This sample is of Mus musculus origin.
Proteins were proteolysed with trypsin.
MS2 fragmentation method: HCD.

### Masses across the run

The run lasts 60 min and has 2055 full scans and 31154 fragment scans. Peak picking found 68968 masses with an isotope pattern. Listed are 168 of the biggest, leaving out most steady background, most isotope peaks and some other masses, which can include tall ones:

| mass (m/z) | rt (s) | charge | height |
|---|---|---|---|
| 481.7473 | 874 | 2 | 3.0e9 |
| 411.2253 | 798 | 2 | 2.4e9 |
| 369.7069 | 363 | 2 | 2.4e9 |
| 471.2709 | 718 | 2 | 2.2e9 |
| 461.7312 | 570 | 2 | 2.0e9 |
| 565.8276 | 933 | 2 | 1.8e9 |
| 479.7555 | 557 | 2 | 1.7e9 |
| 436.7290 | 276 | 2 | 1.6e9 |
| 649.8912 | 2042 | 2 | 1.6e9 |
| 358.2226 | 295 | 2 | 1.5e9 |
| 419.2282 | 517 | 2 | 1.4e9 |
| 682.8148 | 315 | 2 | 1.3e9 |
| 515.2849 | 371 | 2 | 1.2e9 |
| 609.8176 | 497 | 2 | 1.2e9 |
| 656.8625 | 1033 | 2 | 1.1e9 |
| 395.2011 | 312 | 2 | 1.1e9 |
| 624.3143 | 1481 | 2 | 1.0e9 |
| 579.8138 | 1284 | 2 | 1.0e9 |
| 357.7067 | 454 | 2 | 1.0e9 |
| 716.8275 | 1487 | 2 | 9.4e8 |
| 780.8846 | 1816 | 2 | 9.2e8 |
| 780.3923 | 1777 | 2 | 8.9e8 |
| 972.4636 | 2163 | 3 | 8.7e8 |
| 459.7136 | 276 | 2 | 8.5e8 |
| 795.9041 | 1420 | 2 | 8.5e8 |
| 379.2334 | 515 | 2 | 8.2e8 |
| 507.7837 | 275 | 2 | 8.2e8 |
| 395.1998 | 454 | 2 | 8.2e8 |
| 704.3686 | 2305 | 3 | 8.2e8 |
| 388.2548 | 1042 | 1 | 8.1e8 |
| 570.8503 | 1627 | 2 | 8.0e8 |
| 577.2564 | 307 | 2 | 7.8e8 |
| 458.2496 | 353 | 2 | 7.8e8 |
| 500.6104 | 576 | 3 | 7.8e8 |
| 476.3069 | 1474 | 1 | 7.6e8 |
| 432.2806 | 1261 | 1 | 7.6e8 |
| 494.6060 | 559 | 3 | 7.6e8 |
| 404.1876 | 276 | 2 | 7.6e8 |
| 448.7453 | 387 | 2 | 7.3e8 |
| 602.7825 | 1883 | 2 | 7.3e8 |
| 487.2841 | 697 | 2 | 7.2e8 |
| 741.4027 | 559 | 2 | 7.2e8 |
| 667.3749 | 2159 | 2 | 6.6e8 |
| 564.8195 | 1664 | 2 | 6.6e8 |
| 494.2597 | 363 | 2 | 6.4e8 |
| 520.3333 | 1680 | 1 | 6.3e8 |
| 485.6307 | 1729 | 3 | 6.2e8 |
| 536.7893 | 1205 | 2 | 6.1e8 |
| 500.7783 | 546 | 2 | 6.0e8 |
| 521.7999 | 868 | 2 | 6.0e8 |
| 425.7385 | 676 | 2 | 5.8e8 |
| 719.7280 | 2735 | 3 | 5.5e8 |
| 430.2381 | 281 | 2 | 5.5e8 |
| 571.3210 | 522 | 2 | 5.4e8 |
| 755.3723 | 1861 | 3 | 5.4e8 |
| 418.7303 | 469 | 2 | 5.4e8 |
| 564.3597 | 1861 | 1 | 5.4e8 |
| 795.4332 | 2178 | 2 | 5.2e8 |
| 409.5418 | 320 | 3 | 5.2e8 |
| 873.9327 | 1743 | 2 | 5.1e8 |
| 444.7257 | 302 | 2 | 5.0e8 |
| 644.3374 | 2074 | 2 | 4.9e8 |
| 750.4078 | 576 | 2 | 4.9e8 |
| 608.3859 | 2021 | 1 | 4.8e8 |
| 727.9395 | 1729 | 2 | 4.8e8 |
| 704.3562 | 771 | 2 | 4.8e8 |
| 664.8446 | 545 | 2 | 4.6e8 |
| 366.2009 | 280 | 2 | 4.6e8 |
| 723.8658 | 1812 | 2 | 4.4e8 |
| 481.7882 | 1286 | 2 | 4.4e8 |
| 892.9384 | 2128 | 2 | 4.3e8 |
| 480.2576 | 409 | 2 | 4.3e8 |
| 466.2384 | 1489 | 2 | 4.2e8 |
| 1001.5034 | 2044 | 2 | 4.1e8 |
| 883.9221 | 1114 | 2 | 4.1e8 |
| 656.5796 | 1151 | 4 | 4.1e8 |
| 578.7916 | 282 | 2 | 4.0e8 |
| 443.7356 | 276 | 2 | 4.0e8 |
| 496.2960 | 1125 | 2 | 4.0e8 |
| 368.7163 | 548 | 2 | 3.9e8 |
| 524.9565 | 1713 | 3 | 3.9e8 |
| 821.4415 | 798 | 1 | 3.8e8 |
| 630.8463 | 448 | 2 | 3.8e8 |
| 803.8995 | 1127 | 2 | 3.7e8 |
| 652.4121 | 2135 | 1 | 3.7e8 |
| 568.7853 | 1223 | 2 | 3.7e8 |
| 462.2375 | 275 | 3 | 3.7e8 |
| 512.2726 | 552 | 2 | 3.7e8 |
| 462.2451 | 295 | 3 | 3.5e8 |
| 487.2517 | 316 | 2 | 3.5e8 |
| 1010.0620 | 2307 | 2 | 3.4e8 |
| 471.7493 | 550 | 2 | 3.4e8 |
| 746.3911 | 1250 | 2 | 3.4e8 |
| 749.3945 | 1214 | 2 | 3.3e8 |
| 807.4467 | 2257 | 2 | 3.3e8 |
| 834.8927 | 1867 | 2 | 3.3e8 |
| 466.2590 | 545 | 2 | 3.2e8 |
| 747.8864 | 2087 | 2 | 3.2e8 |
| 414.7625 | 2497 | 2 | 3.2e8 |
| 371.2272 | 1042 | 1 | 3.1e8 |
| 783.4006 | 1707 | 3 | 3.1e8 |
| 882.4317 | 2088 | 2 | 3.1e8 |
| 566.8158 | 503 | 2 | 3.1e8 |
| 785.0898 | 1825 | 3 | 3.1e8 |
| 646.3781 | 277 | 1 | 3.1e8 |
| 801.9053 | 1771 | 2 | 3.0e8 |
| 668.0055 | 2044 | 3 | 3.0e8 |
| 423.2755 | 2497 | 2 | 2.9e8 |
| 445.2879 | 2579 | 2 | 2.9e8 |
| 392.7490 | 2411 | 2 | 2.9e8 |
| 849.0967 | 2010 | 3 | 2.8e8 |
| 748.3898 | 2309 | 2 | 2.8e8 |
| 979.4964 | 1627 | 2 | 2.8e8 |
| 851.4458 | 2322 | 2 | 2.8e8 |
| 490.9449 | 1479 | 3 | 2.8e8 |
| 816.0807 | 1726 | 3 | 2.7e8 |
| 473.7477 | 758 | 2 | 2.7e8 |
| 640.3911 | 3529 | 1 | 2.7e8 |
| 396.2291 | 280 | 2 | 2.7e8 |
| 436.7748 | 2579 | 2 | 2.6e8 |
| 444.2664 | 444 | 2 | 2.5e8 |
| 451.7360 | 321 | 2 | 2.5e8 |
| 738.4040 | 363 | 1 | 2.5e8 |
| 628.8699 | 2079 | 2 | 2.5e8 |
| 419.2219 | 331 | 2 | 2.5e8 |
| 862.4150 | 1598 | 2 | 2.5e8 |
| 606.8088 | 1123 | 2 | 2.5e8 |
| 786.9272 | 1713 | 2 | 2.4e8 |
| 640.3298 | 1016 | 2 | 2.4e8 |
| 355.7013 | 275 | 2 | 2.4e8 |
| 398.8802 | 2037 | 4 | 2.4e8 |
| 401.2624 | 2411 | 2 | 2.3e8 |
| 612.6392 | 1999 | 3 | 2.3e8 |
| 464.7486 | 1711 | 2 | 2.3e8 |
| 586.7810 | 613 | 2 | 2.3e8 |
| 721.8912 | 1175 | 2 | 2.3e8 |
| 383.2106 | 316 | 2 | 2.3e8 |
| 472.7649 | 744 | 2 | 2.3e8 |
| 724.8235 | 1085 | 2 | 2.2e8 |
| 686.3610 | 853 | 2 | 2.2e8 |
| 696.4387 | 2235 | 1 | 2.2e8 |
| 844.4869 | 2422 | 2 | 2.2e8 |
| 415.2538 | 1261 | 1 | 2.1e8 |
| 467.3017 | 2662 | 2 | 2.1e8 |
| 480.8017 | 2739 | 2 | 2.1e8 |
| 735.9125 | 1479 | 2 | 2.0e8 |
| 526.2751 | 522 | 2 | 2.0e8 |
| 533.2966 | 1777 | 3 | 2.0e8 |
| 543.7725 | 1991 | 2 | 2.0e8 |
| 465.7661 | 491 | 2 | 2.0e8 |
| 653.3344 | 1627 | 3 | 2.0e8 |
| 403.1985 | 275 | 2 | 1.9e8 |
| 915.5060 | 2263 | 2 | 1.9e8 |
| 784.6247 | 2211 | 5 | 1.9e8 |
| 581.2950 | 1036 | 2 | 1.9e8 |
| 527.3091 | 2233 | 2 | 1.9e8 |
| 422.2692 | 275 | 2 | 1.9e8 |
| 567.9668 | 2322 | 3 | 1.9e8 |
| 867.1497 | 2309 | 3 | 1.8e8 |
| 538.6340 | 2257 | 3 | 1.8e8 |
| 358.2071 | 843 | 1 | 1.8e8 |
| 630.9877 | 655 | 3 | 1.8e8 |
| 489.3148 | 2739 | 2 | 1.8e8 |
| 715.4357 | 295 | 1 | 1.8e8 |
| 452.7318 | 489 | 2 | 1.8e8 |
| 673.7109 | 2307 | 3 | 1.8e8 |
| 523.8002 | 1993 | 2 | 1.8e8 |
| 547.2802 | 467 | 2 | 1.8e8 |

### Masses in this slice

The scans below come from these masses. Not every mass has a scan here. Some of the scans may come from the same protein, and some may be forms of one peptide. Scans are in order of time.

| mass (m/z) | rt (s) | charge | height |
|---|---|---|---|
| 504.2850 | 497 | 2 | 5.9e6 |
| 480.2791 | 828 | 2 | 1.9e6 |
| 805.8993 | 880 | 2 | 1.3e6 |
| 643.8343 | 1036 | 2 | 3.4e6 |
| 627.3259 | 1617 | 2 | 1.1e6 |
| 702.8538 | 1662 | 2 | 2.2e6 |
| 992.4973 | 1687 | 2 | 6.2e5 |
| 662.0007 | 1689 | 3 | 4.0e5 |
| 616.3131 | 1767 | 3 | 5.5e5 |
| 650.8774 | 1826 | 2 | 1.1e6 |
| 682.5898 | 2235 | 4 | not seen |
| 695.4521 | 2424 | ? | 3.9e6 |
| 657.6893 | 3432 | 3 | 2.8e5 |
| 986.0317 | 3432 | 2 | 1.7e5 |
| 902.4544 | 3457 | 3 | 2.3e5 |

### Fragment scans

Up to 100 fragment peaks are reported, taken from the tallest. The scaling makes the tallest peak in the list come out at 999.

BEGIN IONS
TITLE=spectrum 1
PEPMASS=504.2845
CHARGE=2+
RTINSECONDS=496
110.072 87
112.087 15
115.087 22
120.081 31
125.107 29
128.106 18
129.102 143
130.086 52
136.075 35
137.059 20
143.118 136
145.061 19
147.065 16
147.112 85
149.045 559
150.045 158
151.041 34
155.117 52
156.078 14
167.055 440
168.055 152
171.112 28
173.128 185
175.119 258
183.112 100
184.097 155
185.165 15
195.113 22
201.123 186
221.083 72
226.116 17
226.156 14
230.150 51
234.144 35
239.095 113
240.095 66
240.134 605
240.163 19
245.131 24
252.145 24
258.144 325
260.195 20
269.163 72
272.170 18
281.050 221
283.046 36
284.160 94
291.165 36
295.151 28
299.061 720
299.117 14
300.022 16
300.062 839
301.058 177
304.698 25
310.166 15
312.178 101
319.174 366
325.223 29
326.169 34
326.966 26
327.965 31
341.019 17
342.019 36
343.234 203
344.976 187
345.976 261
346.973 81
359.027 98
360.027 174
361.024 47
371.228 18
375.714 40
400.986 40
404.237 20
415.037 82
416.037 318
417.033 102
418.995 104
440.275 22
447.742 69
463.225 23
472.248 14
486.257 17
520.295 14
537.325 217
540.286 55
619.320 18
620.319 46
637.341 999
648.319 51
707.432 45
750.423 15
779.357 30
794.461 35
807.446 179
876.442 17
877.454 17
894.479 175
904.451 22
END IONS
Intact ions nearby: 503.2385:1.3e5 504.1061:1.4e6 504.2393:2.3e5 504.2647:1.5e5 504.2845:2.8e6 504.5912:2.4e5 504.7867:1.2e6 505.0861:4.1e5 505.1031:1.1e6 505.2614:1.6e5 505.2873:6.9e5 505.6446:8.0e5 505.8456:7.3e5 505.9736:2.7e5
What each peak is: 110.072 (imm(H)); 112.087 (imm(R-NH3)); 173.128 (a2); 175.119 (y1); 183.112 (b2-H2O); 201.123 (b2); 230.150 (a3); 240.134 (b3-H2O); 258.144 (b3); 295.151 (y2-NH3); 312.178 (y2); 319.174 (y4^2); 343.234 (a4); 371.228 (b4); 375.714 (y5^2); 447.742 (y7^2); 540.286 (y3); 620.319 (y4-NH3); 637.341 (y4); 750.423 (y5); 807.446 (y6); 877.454 (y7-NH3); 894.479 (y7)
Peptide call: LSGLPK[Succinyl]HR - 0.99

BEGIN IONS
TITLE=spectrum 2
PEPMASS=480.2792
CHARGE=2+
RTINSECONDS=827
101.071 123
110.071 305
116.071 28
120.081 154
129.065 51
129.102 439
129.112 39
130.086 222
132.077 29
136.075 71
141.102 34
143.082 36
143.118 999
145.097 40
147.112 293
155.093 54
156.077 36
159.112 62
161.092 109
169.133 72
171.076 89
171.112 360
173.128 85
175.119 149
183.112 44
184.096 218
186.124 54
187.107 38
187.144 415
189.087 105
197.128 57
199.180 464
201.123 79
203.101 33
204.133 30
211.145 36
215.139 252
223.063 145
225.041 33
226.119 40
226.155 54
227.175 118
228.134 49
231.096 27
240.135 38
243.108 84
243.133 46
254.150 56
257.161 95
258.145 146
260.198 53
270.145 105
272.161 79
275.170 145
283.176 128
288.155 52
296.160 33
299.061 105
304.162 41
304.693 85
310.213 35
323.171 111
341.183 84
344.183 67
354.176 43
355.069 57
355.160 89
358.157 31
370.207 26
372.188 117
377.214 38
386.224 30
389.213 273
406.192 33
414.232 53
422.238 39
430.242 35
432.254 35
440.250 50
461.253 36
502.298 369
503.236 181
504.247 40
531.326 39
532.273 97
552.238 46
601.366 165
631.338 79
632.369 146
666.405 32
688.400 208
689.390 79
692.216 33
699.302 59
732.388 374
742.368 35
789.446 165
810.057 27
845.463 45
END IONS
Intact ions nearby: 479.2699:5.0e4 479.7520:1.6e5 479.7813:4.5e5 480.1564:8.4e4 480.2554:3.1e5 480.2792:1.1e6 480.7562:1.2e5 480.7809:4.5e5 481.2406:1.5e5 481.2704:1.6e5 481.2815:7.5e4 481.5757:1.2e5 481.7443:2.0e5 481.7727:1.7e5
What each peak is: 101.071 (imm(Q)); 129.102 (y1-H2O); 130.086 (y1-NH3); 143.118 (a2); 147.112 (y1); 171.112 (b2); 254.150 (b3-H2O); 257.161 (y2-H2O); 258.145 (y2-NH3); 270.145 (int. TSV-H2O); 272.161 (b3); 275.170 (y2); 288.155 (int. TSV); 341.183 (b4-H2O); 372.188 (y3-NH3); 386.224 (y7-H2O^2); 389.213 (y3); 414.232 (int. SVIN); 440.250 (b5-H2O); 502.298 (y4); 601.366 (y5); 688.400 (y6); 789.446 (y7)
Peptide call: GLTSVINQK - 0.99

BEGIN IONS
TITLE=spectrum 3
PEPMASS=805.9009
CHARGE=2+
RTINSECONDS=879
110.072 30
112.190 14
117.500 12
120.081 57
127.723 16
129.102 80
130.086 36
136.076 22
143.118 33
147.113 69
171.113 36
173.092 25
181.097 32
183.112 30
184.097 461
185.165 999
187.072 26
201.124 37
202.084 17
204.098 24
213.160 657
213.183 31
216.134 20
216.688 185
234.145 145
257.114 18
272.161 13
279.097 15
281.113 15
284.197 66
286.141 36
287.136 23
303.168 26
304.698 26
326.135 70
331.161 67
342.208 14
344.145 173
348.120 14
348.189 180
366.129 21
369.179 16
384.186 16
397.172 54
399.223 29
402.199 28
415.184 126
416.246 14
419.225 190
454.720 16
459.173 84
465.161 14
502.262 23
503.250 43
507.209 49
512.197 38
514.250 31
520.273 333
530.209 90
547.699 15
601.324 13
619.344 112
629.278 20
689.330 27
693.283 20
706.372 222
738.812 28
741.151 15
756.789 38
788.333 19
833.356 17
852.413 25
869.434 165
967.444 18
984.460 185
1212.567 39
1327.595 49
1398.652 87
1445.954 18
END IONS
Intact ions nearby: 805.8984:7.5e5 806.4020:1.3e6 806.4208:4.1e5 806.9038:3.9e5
What each peak is: 129.102 (y1-H2O); 130.086 (y1-NH3); 136.076 (imm(Y)); 143.118 (int. VA-CO); 147.113 (y1); 171.113 (int. VA); 173.092 (int. TA); 183.112 (int. VT-H2O); 185.165 (a2); 187.072 (int. AD); 201.124 (int. VT); 202.084 (int. NS); 213.160 (b2); 216.134 (y2-H2O); 234.145 (y2); 272.161 (int. VTA); 279.097 (int. DY); 284.197 (b3); 286.141 (int. VAD); 287.136 (int. TAN); 331.161 (y3-NH3); 344.145 (int. DK[Succinyl]); 348.120 (int. DYS-H2O); 348.189 (y3); 366.129 (int. DYS); 399.223 (b4); 402.199 (y4-NH3); 415.184 (int. ADK[Succinyl]); 419.225 (y4); 459.173 (int. DK[Succinyl]D); 502.262 (y5-H2O); 503.250 (y5-NH3); 507.209 (int. K[Succinyl]DY); 514.250 (int. VADK[Succinyl]); 520.273 (y5); 530.209 (int. ADK[Succinyl]D); 619.344 (y6); 689.330 (b12^2); 706.372 (y7); 852.413 (y8-NH3); 869.434 (y8); 967.444 (y9-NH3); 984.460 (y9); 1212.567 (y10); 1327.595 (y11)
Peptide call: IVADK[Succinyl]DYSVTANSK - 0.99

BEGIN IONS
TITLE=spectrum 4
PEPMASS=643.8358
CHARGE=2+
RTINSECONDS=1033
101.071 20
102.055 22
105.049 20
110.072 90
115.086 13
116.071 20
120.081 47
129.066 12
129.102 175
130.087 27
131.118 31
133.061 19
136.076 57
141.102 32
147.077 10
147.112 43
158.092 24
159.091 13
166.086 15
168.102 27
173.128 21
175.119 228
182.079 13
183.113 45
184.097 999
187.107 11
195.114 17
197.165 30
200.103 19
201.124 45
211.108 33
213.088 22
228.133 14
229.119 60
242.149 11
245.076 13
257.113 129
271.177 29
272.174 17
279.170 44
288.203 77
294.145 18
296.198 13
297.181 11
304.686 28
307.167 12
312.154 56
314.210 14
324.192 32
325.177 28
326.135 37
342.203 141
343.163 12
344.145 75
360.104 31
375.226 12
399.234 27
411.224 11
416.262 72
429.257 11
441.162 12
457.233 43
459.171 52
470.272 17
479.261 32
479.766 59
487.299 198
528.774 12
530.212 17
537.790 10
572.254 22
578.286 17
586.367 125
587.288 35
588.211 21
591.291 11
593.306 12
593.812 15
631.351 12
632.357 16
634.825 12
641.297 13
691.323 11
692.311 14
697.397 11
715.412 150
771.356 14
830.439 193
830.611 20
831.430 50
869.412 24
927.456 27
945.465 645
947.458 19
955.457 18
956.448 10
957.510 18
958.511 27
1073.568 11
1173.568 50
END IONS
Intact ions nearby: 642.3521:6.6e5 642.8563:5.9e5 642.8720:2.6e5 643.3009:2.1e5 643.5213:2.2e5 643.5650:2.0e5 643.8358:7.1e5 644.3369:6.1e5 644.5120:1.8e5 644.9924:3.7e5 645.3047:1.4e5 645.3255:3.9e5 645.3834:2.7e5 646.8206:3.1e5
What each peak is: 101.071 (imm(Q)); 102.055 (imm(E)); 158.092 (y1-NH3); 175.119 (y1); 200.103 (int. AQ); 201.124 (int. EV-CO); 211.108 (int. EV-H2O); 229.119 (int. EV); 242.149 (int. QL); 245.076 (int. DE); 271.177 (y2-NH3); 288.203 (y2); 314.210 (a2); 324.192 (b2-H2O); 325.177 (b2-NH3); 342.203 (b2); 344.145 (int. K[Succinyl]D); 360.104 (int. DDE); 399.234 (y3-NH3); 416.262 (y3); 457.233 (b3); 459.171 (int. K[Succinyl]DD); 470.272 (y4-NH3); 487.299 (y4); 572.254 (b4); 578.286 (y9-H2O^2); 586.367 (y5); 587.288 (y9^2); 588.211 (int. K[Succinyl]DDE); 634.825 (precursor-H2O^2); 697.397 (y6-H2O); 715.412 (y6); 830.439 (y7); 927.456 (y8-H2O); 945.465 (y8); 1173.568 (y9)
Peptide call: LK[Succinyl]DDEVAQLR - 0.99

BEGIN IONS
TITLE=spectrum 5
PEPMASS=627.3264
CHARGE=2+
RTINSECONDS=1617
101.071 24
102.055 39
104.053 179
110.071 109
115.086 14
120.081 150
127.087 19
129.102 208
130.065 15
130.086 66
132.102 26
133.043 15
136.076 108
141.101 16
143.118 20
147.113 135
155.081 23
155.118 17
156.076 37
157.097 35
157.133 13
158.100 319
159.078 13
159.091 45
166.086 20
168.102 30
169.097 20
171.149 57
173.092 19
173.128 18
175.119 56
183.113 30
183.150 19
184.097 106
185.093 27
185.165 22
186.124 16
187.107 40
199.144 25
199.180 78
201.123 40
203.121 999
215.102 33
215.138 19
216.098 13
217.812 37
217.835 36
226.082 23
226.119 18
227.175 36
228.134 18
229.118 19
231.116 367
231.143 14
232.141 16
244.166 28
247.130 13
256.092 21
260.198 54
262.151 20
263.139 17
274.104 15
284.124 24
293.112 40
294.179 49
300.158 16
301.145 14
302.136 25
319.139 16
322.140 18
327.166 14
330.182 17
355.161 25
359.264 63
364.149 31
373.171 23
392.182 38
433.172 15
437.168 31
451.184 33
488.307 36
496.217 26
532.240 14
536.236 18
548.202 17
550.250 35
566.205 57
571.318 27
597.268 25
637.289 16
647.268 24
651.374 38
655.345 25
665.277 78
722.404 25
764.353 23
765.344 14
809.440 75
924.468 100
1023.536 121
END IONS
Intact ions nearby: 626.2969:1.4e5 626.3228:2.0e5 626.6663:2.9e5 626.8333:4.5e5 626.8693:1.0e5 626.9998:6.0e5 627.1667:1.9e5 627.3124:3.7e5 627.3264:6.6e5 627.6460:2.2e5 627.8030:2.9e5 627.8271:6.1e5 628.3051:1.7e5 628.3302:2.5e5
What each peak is: 102.055 (imm(E)); 104.053 (imm(M)); 129.102 (y1-H2O); 130.086 (y1-NH3); 136.076 (imm(Y)); 147.113 (y1); 159.078 (int. SA); 171.149 (int. VV-CO); 187.107 (int. VD-CO); 199.144 (int. VV); 201.123 (int. EV-CO); 203.121 (a2); 215.102 (int. VD); 229.118 (int. EV); 231.116 (b2); 256.092 (int. DSA-H2O); 260.198 (y2); 274.104 (int. DSA); 284.124 (int. VDS-H2O); 293.112 (int. YE); 302.136 (int. VDS); 322.140 (int. SAY); 330.182 (b3); 359.264 (y3); 364.149 (int. AYE); 373.171 (int. VDSA); 392.182 (int. YEV); 437.168 (int. DSAY); 451.184 (int. SAYE); 488.307 (y4); 532.240 (b5); 651.374 (y5); 722.404 (y6); 809.440 (y7); 924.468 (y8); 1023.536 (y9)
Peptide call: MVVDSAYEVIK - 0.99

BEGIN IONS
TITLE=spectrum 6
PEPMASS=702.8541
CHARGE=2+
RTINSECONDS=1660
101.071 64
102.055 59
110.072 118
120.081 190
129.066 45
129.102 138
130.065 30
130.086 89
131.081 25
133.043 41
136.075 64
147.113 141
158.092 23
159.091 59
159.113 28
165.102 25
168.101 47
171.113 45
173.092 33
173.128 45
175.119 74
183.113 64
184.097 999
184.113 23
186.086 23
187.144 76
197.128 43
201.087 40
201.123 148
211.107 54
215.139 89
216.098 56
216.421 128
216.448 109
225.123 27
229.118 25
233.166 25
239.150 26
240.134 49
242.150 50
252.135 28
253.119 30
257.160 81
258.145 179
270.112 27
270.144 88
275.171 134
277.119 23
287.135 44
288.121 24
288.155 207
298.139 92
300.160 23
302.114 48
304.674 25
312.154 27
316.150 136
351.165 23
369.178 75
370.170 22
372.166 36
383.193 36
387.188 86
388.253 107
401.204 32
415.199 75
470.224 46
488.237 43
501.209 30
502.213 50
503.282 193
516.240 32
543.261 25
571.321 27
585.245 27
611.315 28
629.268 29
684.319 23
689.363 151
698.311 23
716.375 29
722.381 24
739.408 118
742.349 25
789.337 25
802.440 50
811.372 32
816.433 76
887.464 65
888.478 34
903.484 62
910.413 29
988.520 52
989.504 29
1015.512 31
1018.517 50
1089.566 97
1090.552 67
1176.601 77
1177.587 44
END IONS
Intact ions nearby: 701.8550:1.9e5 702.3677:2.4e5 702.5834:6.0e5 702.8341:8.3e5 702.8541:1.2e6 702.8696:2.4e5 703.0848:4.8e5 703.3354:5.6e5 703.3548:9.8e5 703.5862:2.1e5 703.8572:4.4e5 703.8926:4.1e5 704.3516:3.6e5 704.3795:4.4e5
What each peak is: 101.071 (imm(Q)); 129.102 (y1-H2O); 130.086 (y1-NH3); 147.113 (y1); 159.091 (imm(W)); 201.123 (a1); 257.160 (y2-H2O); 258.145 (y2-NH3); 275.171 (y2); 288.121 (int. ADT); 288.155 (a2); 298.139 (b2-H2O); 316.150 (b2); 369.178 (b3-H2O); 387.188 (b3); 388.253 (y3); 401.204 (int. ADTL); 415.199 (int. LWD); 502.213 (b4); 503.282 (y4); 585.245 (b5-H2O); 689.363 (y5); 802.440 (y6); 903.484 (y7); 1018.517 (y8); 1089.566 (y9); 1176.601 (y10)
Peptide call: K[Succinyl]SADTLWDIQK - 0.99

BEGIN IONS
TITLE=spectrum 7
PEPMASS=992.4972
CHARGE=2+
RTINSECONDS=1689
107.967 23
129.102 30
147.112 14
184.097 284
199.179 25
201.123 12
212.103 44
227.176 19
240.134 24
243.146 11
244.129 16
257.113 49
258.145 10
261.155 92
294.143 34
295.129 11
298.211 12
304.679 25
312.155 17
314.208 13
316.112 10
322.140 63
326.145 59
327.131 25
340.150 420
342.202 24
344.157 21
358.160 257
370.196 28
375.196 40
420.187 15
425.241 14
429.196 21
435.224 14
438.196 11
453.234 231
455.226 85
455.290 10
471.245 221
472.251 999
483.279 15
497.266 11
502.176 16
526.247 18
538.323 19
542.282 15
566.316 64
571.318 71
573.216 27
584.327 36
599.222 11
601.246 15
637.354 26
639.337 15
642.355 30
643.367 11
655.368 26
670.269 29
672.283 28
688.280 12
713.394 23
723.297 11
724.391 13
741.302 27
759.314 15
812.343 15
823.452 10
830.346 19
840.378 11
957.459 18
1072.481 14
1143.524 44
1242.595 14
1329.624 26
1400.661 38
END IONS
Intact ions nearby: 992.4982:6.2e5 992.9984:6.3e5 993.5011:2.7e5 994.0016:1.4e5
What each peak is: 129.102 (y1-H2O); 147.112 (y1); 199.179 (int. LI-CO); 212.103 (int. PN); 227.176 (int. LI); 240.134 (int. ASV-H2O); 243.146 (y2-H2O); 244.129 (y2-NH3); 258.145 (int. ASV); 261.155 (y2); 298.211 (int. LIA); 314.208 (int. K[Succinyl]L-CO); 316.112 (int. DEA); 326.145 (int. PNN); 340.150 (b2-H2O); 342.202 (int. K[Succinyl]L); 358.160 (b2); 375.196 (y3); 453.234 (b3-H2O); 455.226 (y4-NH3); 471.245 (b3); 472.251 (y4); 566.316 (b4-H2O); 571.318 (y5); 584.327 (b4); 637.354 (b5-H2O); 642.355 (y6); 655.368 (b5); 713.394 (y7); 724.391 (b6-H2O); 823.452 (b7-H2O); 957.459 (y9); 1072.481 (y10); 1143.524 (y11); 1242.595 (y12); 1329.624 (y13); 1400.661 (y14)
Peptide call: EK[Succinyl]LIASVADDEAAVPNNK - 0.99

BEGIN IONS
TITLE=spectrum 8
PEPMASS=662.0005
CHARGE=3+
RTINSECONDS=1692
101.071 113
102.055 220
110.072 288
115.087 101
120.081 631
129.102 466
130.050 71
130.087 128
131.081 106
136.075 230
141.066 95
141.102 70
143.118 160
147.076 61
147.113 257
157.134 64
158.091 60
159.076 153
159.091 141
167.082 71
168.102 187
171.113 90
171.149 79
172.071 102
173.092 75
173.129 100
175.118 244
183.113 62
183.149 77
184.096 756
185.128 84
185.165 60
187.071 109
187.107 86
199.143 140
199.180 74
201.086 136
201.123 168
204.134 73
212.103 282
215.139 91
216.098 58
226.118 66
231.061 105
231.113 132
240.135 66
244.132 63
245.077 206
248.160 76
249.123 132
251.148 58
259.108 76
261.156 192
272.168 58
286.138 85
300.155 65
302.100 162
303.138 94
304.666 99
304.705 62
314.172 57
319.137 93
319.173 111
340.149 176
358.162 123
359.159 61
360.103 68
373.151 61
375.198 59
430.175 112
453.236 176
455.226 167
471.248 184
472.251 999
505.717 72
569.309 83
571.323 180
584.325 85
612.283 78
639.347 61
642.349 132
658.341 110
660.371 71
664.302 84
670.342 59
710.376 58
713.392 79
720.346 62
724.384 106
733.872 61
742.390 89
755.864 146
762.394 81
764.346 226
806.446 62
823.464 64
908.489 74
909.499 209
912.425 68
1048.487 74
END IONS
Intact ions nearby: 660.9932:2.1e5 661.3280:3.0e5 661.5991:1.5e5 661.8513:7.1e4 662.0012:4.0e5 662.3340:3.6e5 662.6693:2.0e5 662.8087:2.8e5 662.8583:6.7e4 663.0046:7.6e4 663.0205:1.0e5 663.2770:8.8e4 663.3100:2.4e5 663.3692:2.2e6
The same neutral mass as scan 7, at another charge and at about the same time. Shared peaks include that scan's b4, y1, y2, y3, y4, y5, y6 and y7.
What each peak is: 102.055 (a1); 129.102 (y1-H2O); 130.087 (y1-NH3); 131.081 (y2^2); 147.113 (y1); 244.132 (y2-NH3); 261.156 (y2); 286.138 (int. VAD); 302.100 (int. ADD); 340.149 (b2-H2O); 358.162 (b2); 360.103 (int. DDE); 375.198 (y3); 453.236 (b3-H2O); 455.226 (y4-NH3); 471.248 (b3); 472.251 (y4); 571.323 (y5); 584.325 (b4); 642.349 (y6); 713.392 (y7); 724.384 (b6-H2O); 742.390 (b6); 823.464 (b7-H2O)
Peptide call: EK[Succinyl]LIASVADDEAAVPNNK - 0.99

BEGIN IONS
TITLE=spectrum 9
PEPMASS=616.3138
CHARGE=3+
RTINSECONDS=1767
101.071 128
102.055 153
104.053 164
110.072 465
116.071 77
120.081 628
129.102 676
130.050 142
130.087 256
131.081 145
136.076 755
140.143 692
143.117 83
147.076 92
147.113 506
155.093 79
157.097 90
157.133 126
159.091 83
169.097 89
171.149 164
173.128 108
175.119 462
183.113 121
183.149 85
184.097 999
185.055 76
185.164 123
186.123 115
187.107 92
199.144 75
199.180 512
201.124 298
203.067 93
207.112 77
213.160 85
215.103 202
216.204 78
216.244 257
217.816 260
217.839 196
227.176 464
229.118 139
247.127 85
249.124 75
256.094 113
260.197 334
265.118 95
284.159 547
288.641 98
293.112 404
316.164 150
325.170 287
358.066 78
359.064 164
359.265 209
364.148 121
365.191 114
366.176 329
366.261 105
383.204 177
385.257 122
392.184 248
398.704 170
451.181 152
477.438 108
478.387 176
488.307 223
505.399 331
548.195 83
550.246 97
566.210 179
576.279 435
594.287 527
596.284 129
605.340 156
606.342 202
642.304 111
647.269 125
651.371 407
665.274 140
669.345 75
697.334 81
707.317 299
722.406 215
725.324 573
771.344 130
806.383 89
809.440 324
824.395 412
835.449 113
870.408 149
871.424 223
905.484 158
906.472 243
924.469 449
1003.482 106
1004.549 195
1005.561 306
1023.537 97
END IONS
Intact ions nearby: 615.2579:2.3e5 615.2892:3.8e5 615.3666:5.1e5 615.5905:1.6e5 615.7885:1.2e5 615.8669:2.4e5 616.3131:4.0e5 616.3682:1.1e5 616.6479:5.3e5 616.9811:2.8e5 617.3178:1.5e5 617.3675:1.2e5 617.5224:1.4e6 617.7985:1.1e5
Against scan 5, this peptide measures about 593.28 Da heavier. Recurring here: scan 5's y2, y3, y4, y5, y6, y7, y8 and y9. Moved by the same mass: scan 5's b2 to 824.395 (b6 here).
What each peak is: 102.055 (a1); 104.053 (imm(M)); 110.072 (imm(H)); 129.102 (y1-H2O); 130.087 (y1-NH3); 136.076 (imm(Y)); 147.113 (y1); 201.124 (a2); 229.118 (b2); 260.197 (y2); 288.641 (b4-H2O^2); 359.265 (y3); 364.148 (int. AYE); 366.176 (b3); 392.184 (int. YEV); 451.181 (int. SAYE); 488.307 (y4); 576.279 (b4-H2O); 594.287 (b4); 596.284 (int. VHK[Succinyl]M); 651.371 (y5); 697.334 (a5); 707.317 (b5-H2O); 722.406 (y6); 725.324 (b5); 806.383 (b6-H2O); 809.440 (y7); 824.395 (b6); 924.469 (y8); 1023.537 (y9)
Peptide call: EVHK[Succinyl]MVVDSAYEVIK - 0.99

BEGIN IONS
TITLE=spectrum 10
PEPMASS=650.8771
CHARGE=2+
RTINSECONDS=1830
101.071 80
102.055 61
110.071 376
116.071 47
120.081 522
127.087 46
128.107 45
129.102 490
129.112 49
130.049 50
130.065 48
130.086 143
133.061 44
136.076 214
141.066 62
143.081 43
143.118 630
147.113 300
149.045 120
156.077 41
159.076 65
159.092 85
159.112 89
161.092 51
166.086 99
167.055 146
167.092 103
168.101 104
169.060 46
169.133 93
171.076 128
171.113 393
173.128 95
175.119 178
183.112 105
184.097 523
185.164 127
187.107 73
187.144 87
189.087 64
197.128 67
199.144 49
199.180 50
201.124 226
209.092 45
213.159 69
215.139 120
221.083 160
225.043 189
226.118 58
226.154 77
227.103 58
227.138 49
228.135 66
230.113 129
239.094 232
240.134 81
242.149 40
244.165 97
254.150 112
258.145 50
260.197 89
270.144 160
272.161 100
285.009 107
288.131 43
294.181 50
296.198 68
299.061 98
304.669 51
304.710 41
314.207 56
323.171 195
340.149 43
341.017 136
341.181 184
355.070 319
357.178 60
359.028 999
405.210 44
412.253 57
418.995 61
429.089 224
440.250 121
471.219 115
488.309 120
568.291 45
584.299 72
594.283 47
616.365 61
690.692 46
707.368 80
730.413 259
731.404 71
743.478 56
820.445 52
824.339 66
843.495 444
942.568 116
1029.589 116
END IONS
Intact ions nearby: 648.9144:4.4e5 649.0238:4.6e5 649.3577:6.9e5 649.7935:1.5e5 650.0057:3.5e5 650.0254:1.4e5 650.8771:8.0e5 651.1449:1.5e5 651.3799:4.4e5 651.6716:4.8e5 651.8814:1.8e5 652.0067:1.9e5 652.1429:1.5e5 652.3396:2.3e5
Relative to scan 2, the neutral mass is about 341.20 Da heavier. Shared peaks include scan 2's b2, b3 and y1. Shifted by that mass: that scan's y2 to 616.365 (y4 here), y3 to 730.413 (y5 here), y4 to 843.495 (y6 here), y5 to 942.568 (y7 here), y6 to 1029.589 (y8 here).
What each peak is: 101.071 (imm(Q)); 129.102 (y1-H2O); 130.086 (y1-NH3); 143.118 (a2); 147.113 (y1); 171.113 (b2); 244.165 (a3); 254.150 (b3-H2O); 260.197 (y2); 272.161 (b3); 341.181 (b4-H2O); 440.250 (b5-H2O); 471.219 (int. NQK[Succinyl]); 488.309 (y3); 616.365 (y4); 730.413 (y5); 843.495 (y6); 942.568 (y7); 1029.589 (y8)
Peptide call: GLTSVINQK[Succinyl]LK - 0.99

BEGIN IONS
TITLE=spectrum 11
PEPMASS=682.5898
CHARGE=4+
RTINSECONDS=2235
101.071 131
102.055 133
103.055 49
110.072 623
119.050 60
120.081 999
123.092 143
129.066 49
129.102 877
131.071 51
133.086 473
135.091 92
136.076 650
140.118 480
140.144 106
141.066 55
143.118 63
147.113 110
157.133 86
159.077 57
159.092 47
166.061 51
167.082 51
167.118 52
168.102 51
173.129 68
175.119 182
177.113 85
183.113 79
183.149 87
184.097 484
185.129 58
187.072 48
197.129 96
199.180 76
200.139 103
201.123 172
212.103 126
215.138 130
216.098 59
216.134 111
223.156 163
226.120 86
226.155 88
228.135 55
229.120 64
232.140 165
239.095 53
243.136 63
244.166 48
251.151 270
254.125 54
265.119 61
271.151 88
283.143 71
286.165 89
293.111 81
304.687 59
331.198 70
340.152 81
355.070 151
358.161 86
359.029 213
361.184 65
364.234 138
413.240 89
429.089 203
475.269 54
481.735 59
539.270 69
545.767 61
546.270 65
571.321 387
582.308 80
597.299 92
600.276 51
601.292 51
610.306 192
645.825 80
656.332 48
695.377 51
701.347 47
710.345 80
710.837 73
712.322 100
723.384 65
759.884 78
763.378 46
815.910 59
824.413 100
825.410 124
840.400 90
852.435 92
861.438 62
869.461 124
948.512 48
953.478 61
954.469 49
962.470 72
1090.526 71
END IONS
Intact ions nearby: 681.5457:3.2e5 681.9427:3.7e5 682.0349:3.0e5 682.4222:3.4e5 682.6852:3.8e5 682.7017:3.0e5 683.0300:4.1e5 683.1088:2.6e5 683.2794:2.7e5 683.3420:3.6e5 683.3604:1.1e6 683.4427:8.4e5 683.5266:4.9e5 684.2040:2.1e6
What each peak is: none
Peptide call: unassigned

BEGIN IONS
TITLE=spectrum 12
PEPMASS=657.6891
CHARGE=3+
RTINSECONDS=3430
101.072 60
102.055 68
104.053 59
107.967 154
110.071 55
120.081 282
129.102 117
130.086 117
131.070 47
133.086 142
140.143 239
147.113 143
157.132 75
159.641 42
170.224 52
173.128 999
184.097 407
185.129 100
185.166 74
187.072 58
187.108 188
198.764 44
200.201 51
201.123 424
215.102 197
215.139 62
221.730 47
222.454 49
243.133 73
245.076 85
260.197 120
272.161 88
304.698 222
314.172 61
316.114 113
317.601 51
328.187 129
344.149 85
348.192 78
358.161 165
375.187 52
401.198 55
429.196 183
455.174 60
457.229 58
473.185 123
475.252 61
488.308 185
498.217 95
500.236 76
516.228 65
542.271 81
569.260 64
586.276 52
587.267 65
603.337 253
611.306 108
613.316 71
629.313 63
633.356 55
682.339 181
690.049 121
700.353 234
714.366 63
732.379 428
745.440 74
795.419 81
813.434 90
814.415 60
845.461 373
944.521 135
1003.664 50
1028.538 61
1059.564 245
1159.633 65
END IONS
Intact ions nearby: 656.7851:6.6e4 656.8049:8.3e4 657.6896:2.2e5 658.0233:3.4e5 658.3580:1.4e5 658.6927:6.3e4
What each peak is: 102.055 (imm(E)); 129.102 (y1-H2O); 130.086 (y1-NH3); 147.113 (y1); 157.132 (int. LA-CO); 173.128 (a2); 185.129 (int. LA); 187.072 (int. AD); 187.108 (int. VD-CO); 201.123 (b2); 215.102 (int. VD); 215.139 (int. EL-CO); 243.133 (int. EL); 245.076 (int. DE); 260.197 (y2); 272.161 (b3); 314.172 (int. ELA); 316.114 (int. ADE); 328.187 (int. LVD); 358.161 (int. DEL); 429.196 (int. LADE); 455.174 (int. EDK[Succinyl]-H2O); 457.229 (int. DK[Succinyl]L); 473.185 (int. EDK[Succinyl]); 488.308 (y3); 498.217 (b5-H2O); 516.228 (b5); 586.276 (int. LEDK[Succinyl]); 603.337 (y4); 611.306 (b6-H2O); 629.313 (b6); 682.339 (b7-H2O); 700.353 (b7); 714.366 (y5-H2O); 732.379 (y5); 795.419 (b8-H2O); 813.434 (b8); 845.461 (y6); 944.521 (y7); 1059.564 (y8)
Peptide call: SLADELALVDVLEDK[Succinyl]LK - 0.99

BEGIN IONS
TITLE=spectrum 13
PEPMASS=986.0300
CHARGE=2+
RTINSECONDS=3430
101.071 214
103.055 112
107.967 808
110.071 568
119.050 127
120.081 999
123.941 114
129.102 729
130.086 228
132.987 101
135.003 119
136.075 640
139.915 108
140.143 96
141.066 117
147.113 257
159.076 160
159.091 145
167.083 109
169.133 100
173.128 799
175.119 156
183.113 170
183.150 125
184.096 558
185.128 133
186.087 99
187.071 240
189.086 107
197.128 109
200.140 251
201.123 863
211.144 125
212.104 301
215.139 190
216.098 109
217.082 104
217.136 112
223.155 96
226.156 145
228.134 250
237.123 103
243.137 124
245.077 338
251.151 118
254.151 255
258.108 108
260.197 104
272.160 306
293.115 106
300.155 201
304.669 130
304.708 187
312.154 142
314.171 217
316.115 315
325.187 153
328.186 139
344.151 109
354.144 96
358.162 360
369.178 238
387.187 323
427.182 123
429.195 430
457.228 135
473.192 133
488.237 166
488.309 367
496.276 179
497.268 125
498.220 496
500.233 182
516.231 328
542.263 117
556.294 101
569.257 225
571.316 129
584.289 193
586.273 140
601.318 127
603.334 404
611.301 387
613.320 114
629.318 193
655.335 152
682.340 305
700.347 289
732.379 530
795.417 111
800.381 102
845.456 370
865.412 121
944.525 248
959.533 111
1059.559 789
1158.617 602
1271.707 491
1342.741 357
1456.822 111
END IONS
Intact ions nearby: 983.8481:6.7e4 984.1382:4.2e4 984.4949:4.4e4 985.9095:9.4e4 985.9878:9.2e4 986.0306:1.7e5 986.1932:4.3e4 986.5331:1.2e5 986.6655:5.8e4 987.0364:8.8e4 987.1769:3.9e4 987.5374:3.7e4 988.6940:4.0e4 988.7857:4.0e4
The same neutral mass as scan 12, in a different charge state and at about the same time. Recurring here: that scan's y1, y2, y3, y4, y5, y6, y7 and y8.
What each peak is: 129.102 (y1-H2O); 130.086 (y1-NH3); 147.113 (y1); 173.128 (a2); 183.113 (b2-H2O); 201.123 (b2); 254.151 (b3-H2O); 260.197 (y2); 272.160 (b3); 300.155 (int. LAD); 314.171 (int. ELA); 316.115 (int. ADE); 328.186 (int. LVD); 358.162 (int. DEL); 369.178 (b4-H2O); 387.187 (b4); 429.195 (int. LADE); 457.228 (int. DK[Succinyl]L); 488.237 (a5); 488.309 (y3); 498.220 (b5-H2O); 516.231 (b5); 586.273 (int. LEDK[Succinyl]); 601.318 (a6); 603.334 (y4); 611.301 (b6-H2O); 629.318 (b6); 682.340 (b7-H2O); 700.347 (b7); 732.379 (y5); 795.417 (b8-H2O); 845.456 (y6); 944.525 (y7); 1059.559 (y8); 1158.617 (y9); 1271.707 (y10); 1342.741 (y11)
Peptide call: SLADELALVDVLEDK[Succinyl]LK - 0.99

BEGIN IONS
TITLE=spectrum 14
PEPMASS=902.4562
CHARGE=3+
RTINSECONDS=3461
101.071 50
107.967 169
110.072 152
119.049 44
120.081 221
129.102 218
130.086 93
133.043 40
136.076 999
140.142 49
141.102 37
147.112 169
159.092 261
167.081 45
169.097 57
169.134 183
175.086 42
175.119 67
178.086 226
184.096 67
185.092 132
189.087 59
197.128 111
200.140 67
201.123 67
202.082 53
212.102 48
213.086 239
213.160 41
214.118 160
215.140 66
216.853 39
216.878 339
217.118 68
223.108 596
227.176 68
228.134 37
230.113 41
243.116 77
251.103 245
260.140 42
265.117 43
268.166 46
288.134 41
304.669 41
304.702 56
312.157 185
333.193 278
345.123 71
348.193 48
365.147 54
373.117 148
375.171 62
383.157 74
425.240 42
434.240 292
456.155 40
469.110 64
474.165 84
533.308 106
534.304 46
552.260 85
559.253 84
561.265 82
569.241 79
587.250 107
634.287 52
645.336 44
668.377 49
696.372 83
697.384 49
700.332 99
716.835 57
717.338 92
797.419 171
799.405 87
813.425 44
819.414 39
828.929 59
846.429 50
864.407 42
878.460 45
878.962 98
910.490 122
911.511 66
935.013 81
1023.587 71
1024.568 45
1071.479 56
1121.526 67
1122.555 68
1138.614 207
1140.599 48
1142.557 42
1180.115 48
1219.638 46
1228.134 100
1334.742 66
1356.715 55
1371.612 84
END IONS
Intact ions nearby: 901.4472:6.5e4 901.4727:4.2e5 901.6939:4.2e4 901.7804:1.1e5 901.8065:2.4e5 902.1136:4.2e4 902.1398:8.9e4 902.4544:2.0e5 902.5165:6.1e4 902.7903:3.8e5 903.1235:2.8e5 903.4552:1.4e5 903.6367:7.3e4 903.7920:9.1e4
What each peak is: none
Peptide call: unknown

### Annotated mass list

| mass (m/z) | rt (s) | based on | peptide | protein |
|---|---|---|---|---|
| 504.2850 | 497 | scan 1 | LSGLPK[Succinyl]HR | Ldhb |
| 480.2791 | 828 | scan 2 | GLTSVINQK | Ldhb |
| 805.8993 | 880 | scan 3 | IVADK[Succinyl]DYSVTANSK | Ldhb |
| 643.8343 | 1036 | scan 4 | LK[Succinyl]DDEVAQLR | Ldhb |
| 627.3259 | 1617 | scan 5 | MVVDSAYEVIK | Ldhb |
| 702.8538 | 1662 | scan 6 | K[Succinyl]SADTLWDIQK | Ldhb |
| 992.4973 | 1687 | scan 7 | EK[Succinyl]LIASVADDEAAVPNNK | Ldhb |
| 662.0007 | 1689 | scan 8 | EK[Succinyl]LIASVADDEAAVPNNK | Ldhb |
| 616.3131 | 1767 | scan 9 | EVHK[Succinyl]MVVDSAYEVIK | Ldhb |
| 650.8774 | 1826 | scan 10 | GLTSVINQK[Succinyl]LK | Ldhb |
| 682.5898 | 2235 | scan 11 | no label | - |
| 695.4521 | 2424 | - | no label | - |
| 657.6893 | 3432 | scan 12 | SLADELALVDVLEDK[Succinyl]LK | Ldhb |
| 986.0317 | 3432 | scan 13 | SLADELALVDVLEDK[Succinyl]LK | Ldhb |
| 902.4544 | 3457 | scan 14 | no label | - |

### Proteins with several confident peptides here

- Scans 1, 2, 3, 4, 5, 6, 7, 8, 9, 10, 12 and 13: 10 peptides of L-lactate dehydrogenase B chain (Ldhb, P16125). These scans cover residues 6-23, 44-60, 78-91, 151-158, 230-244 and 300-329 of its 334 residues.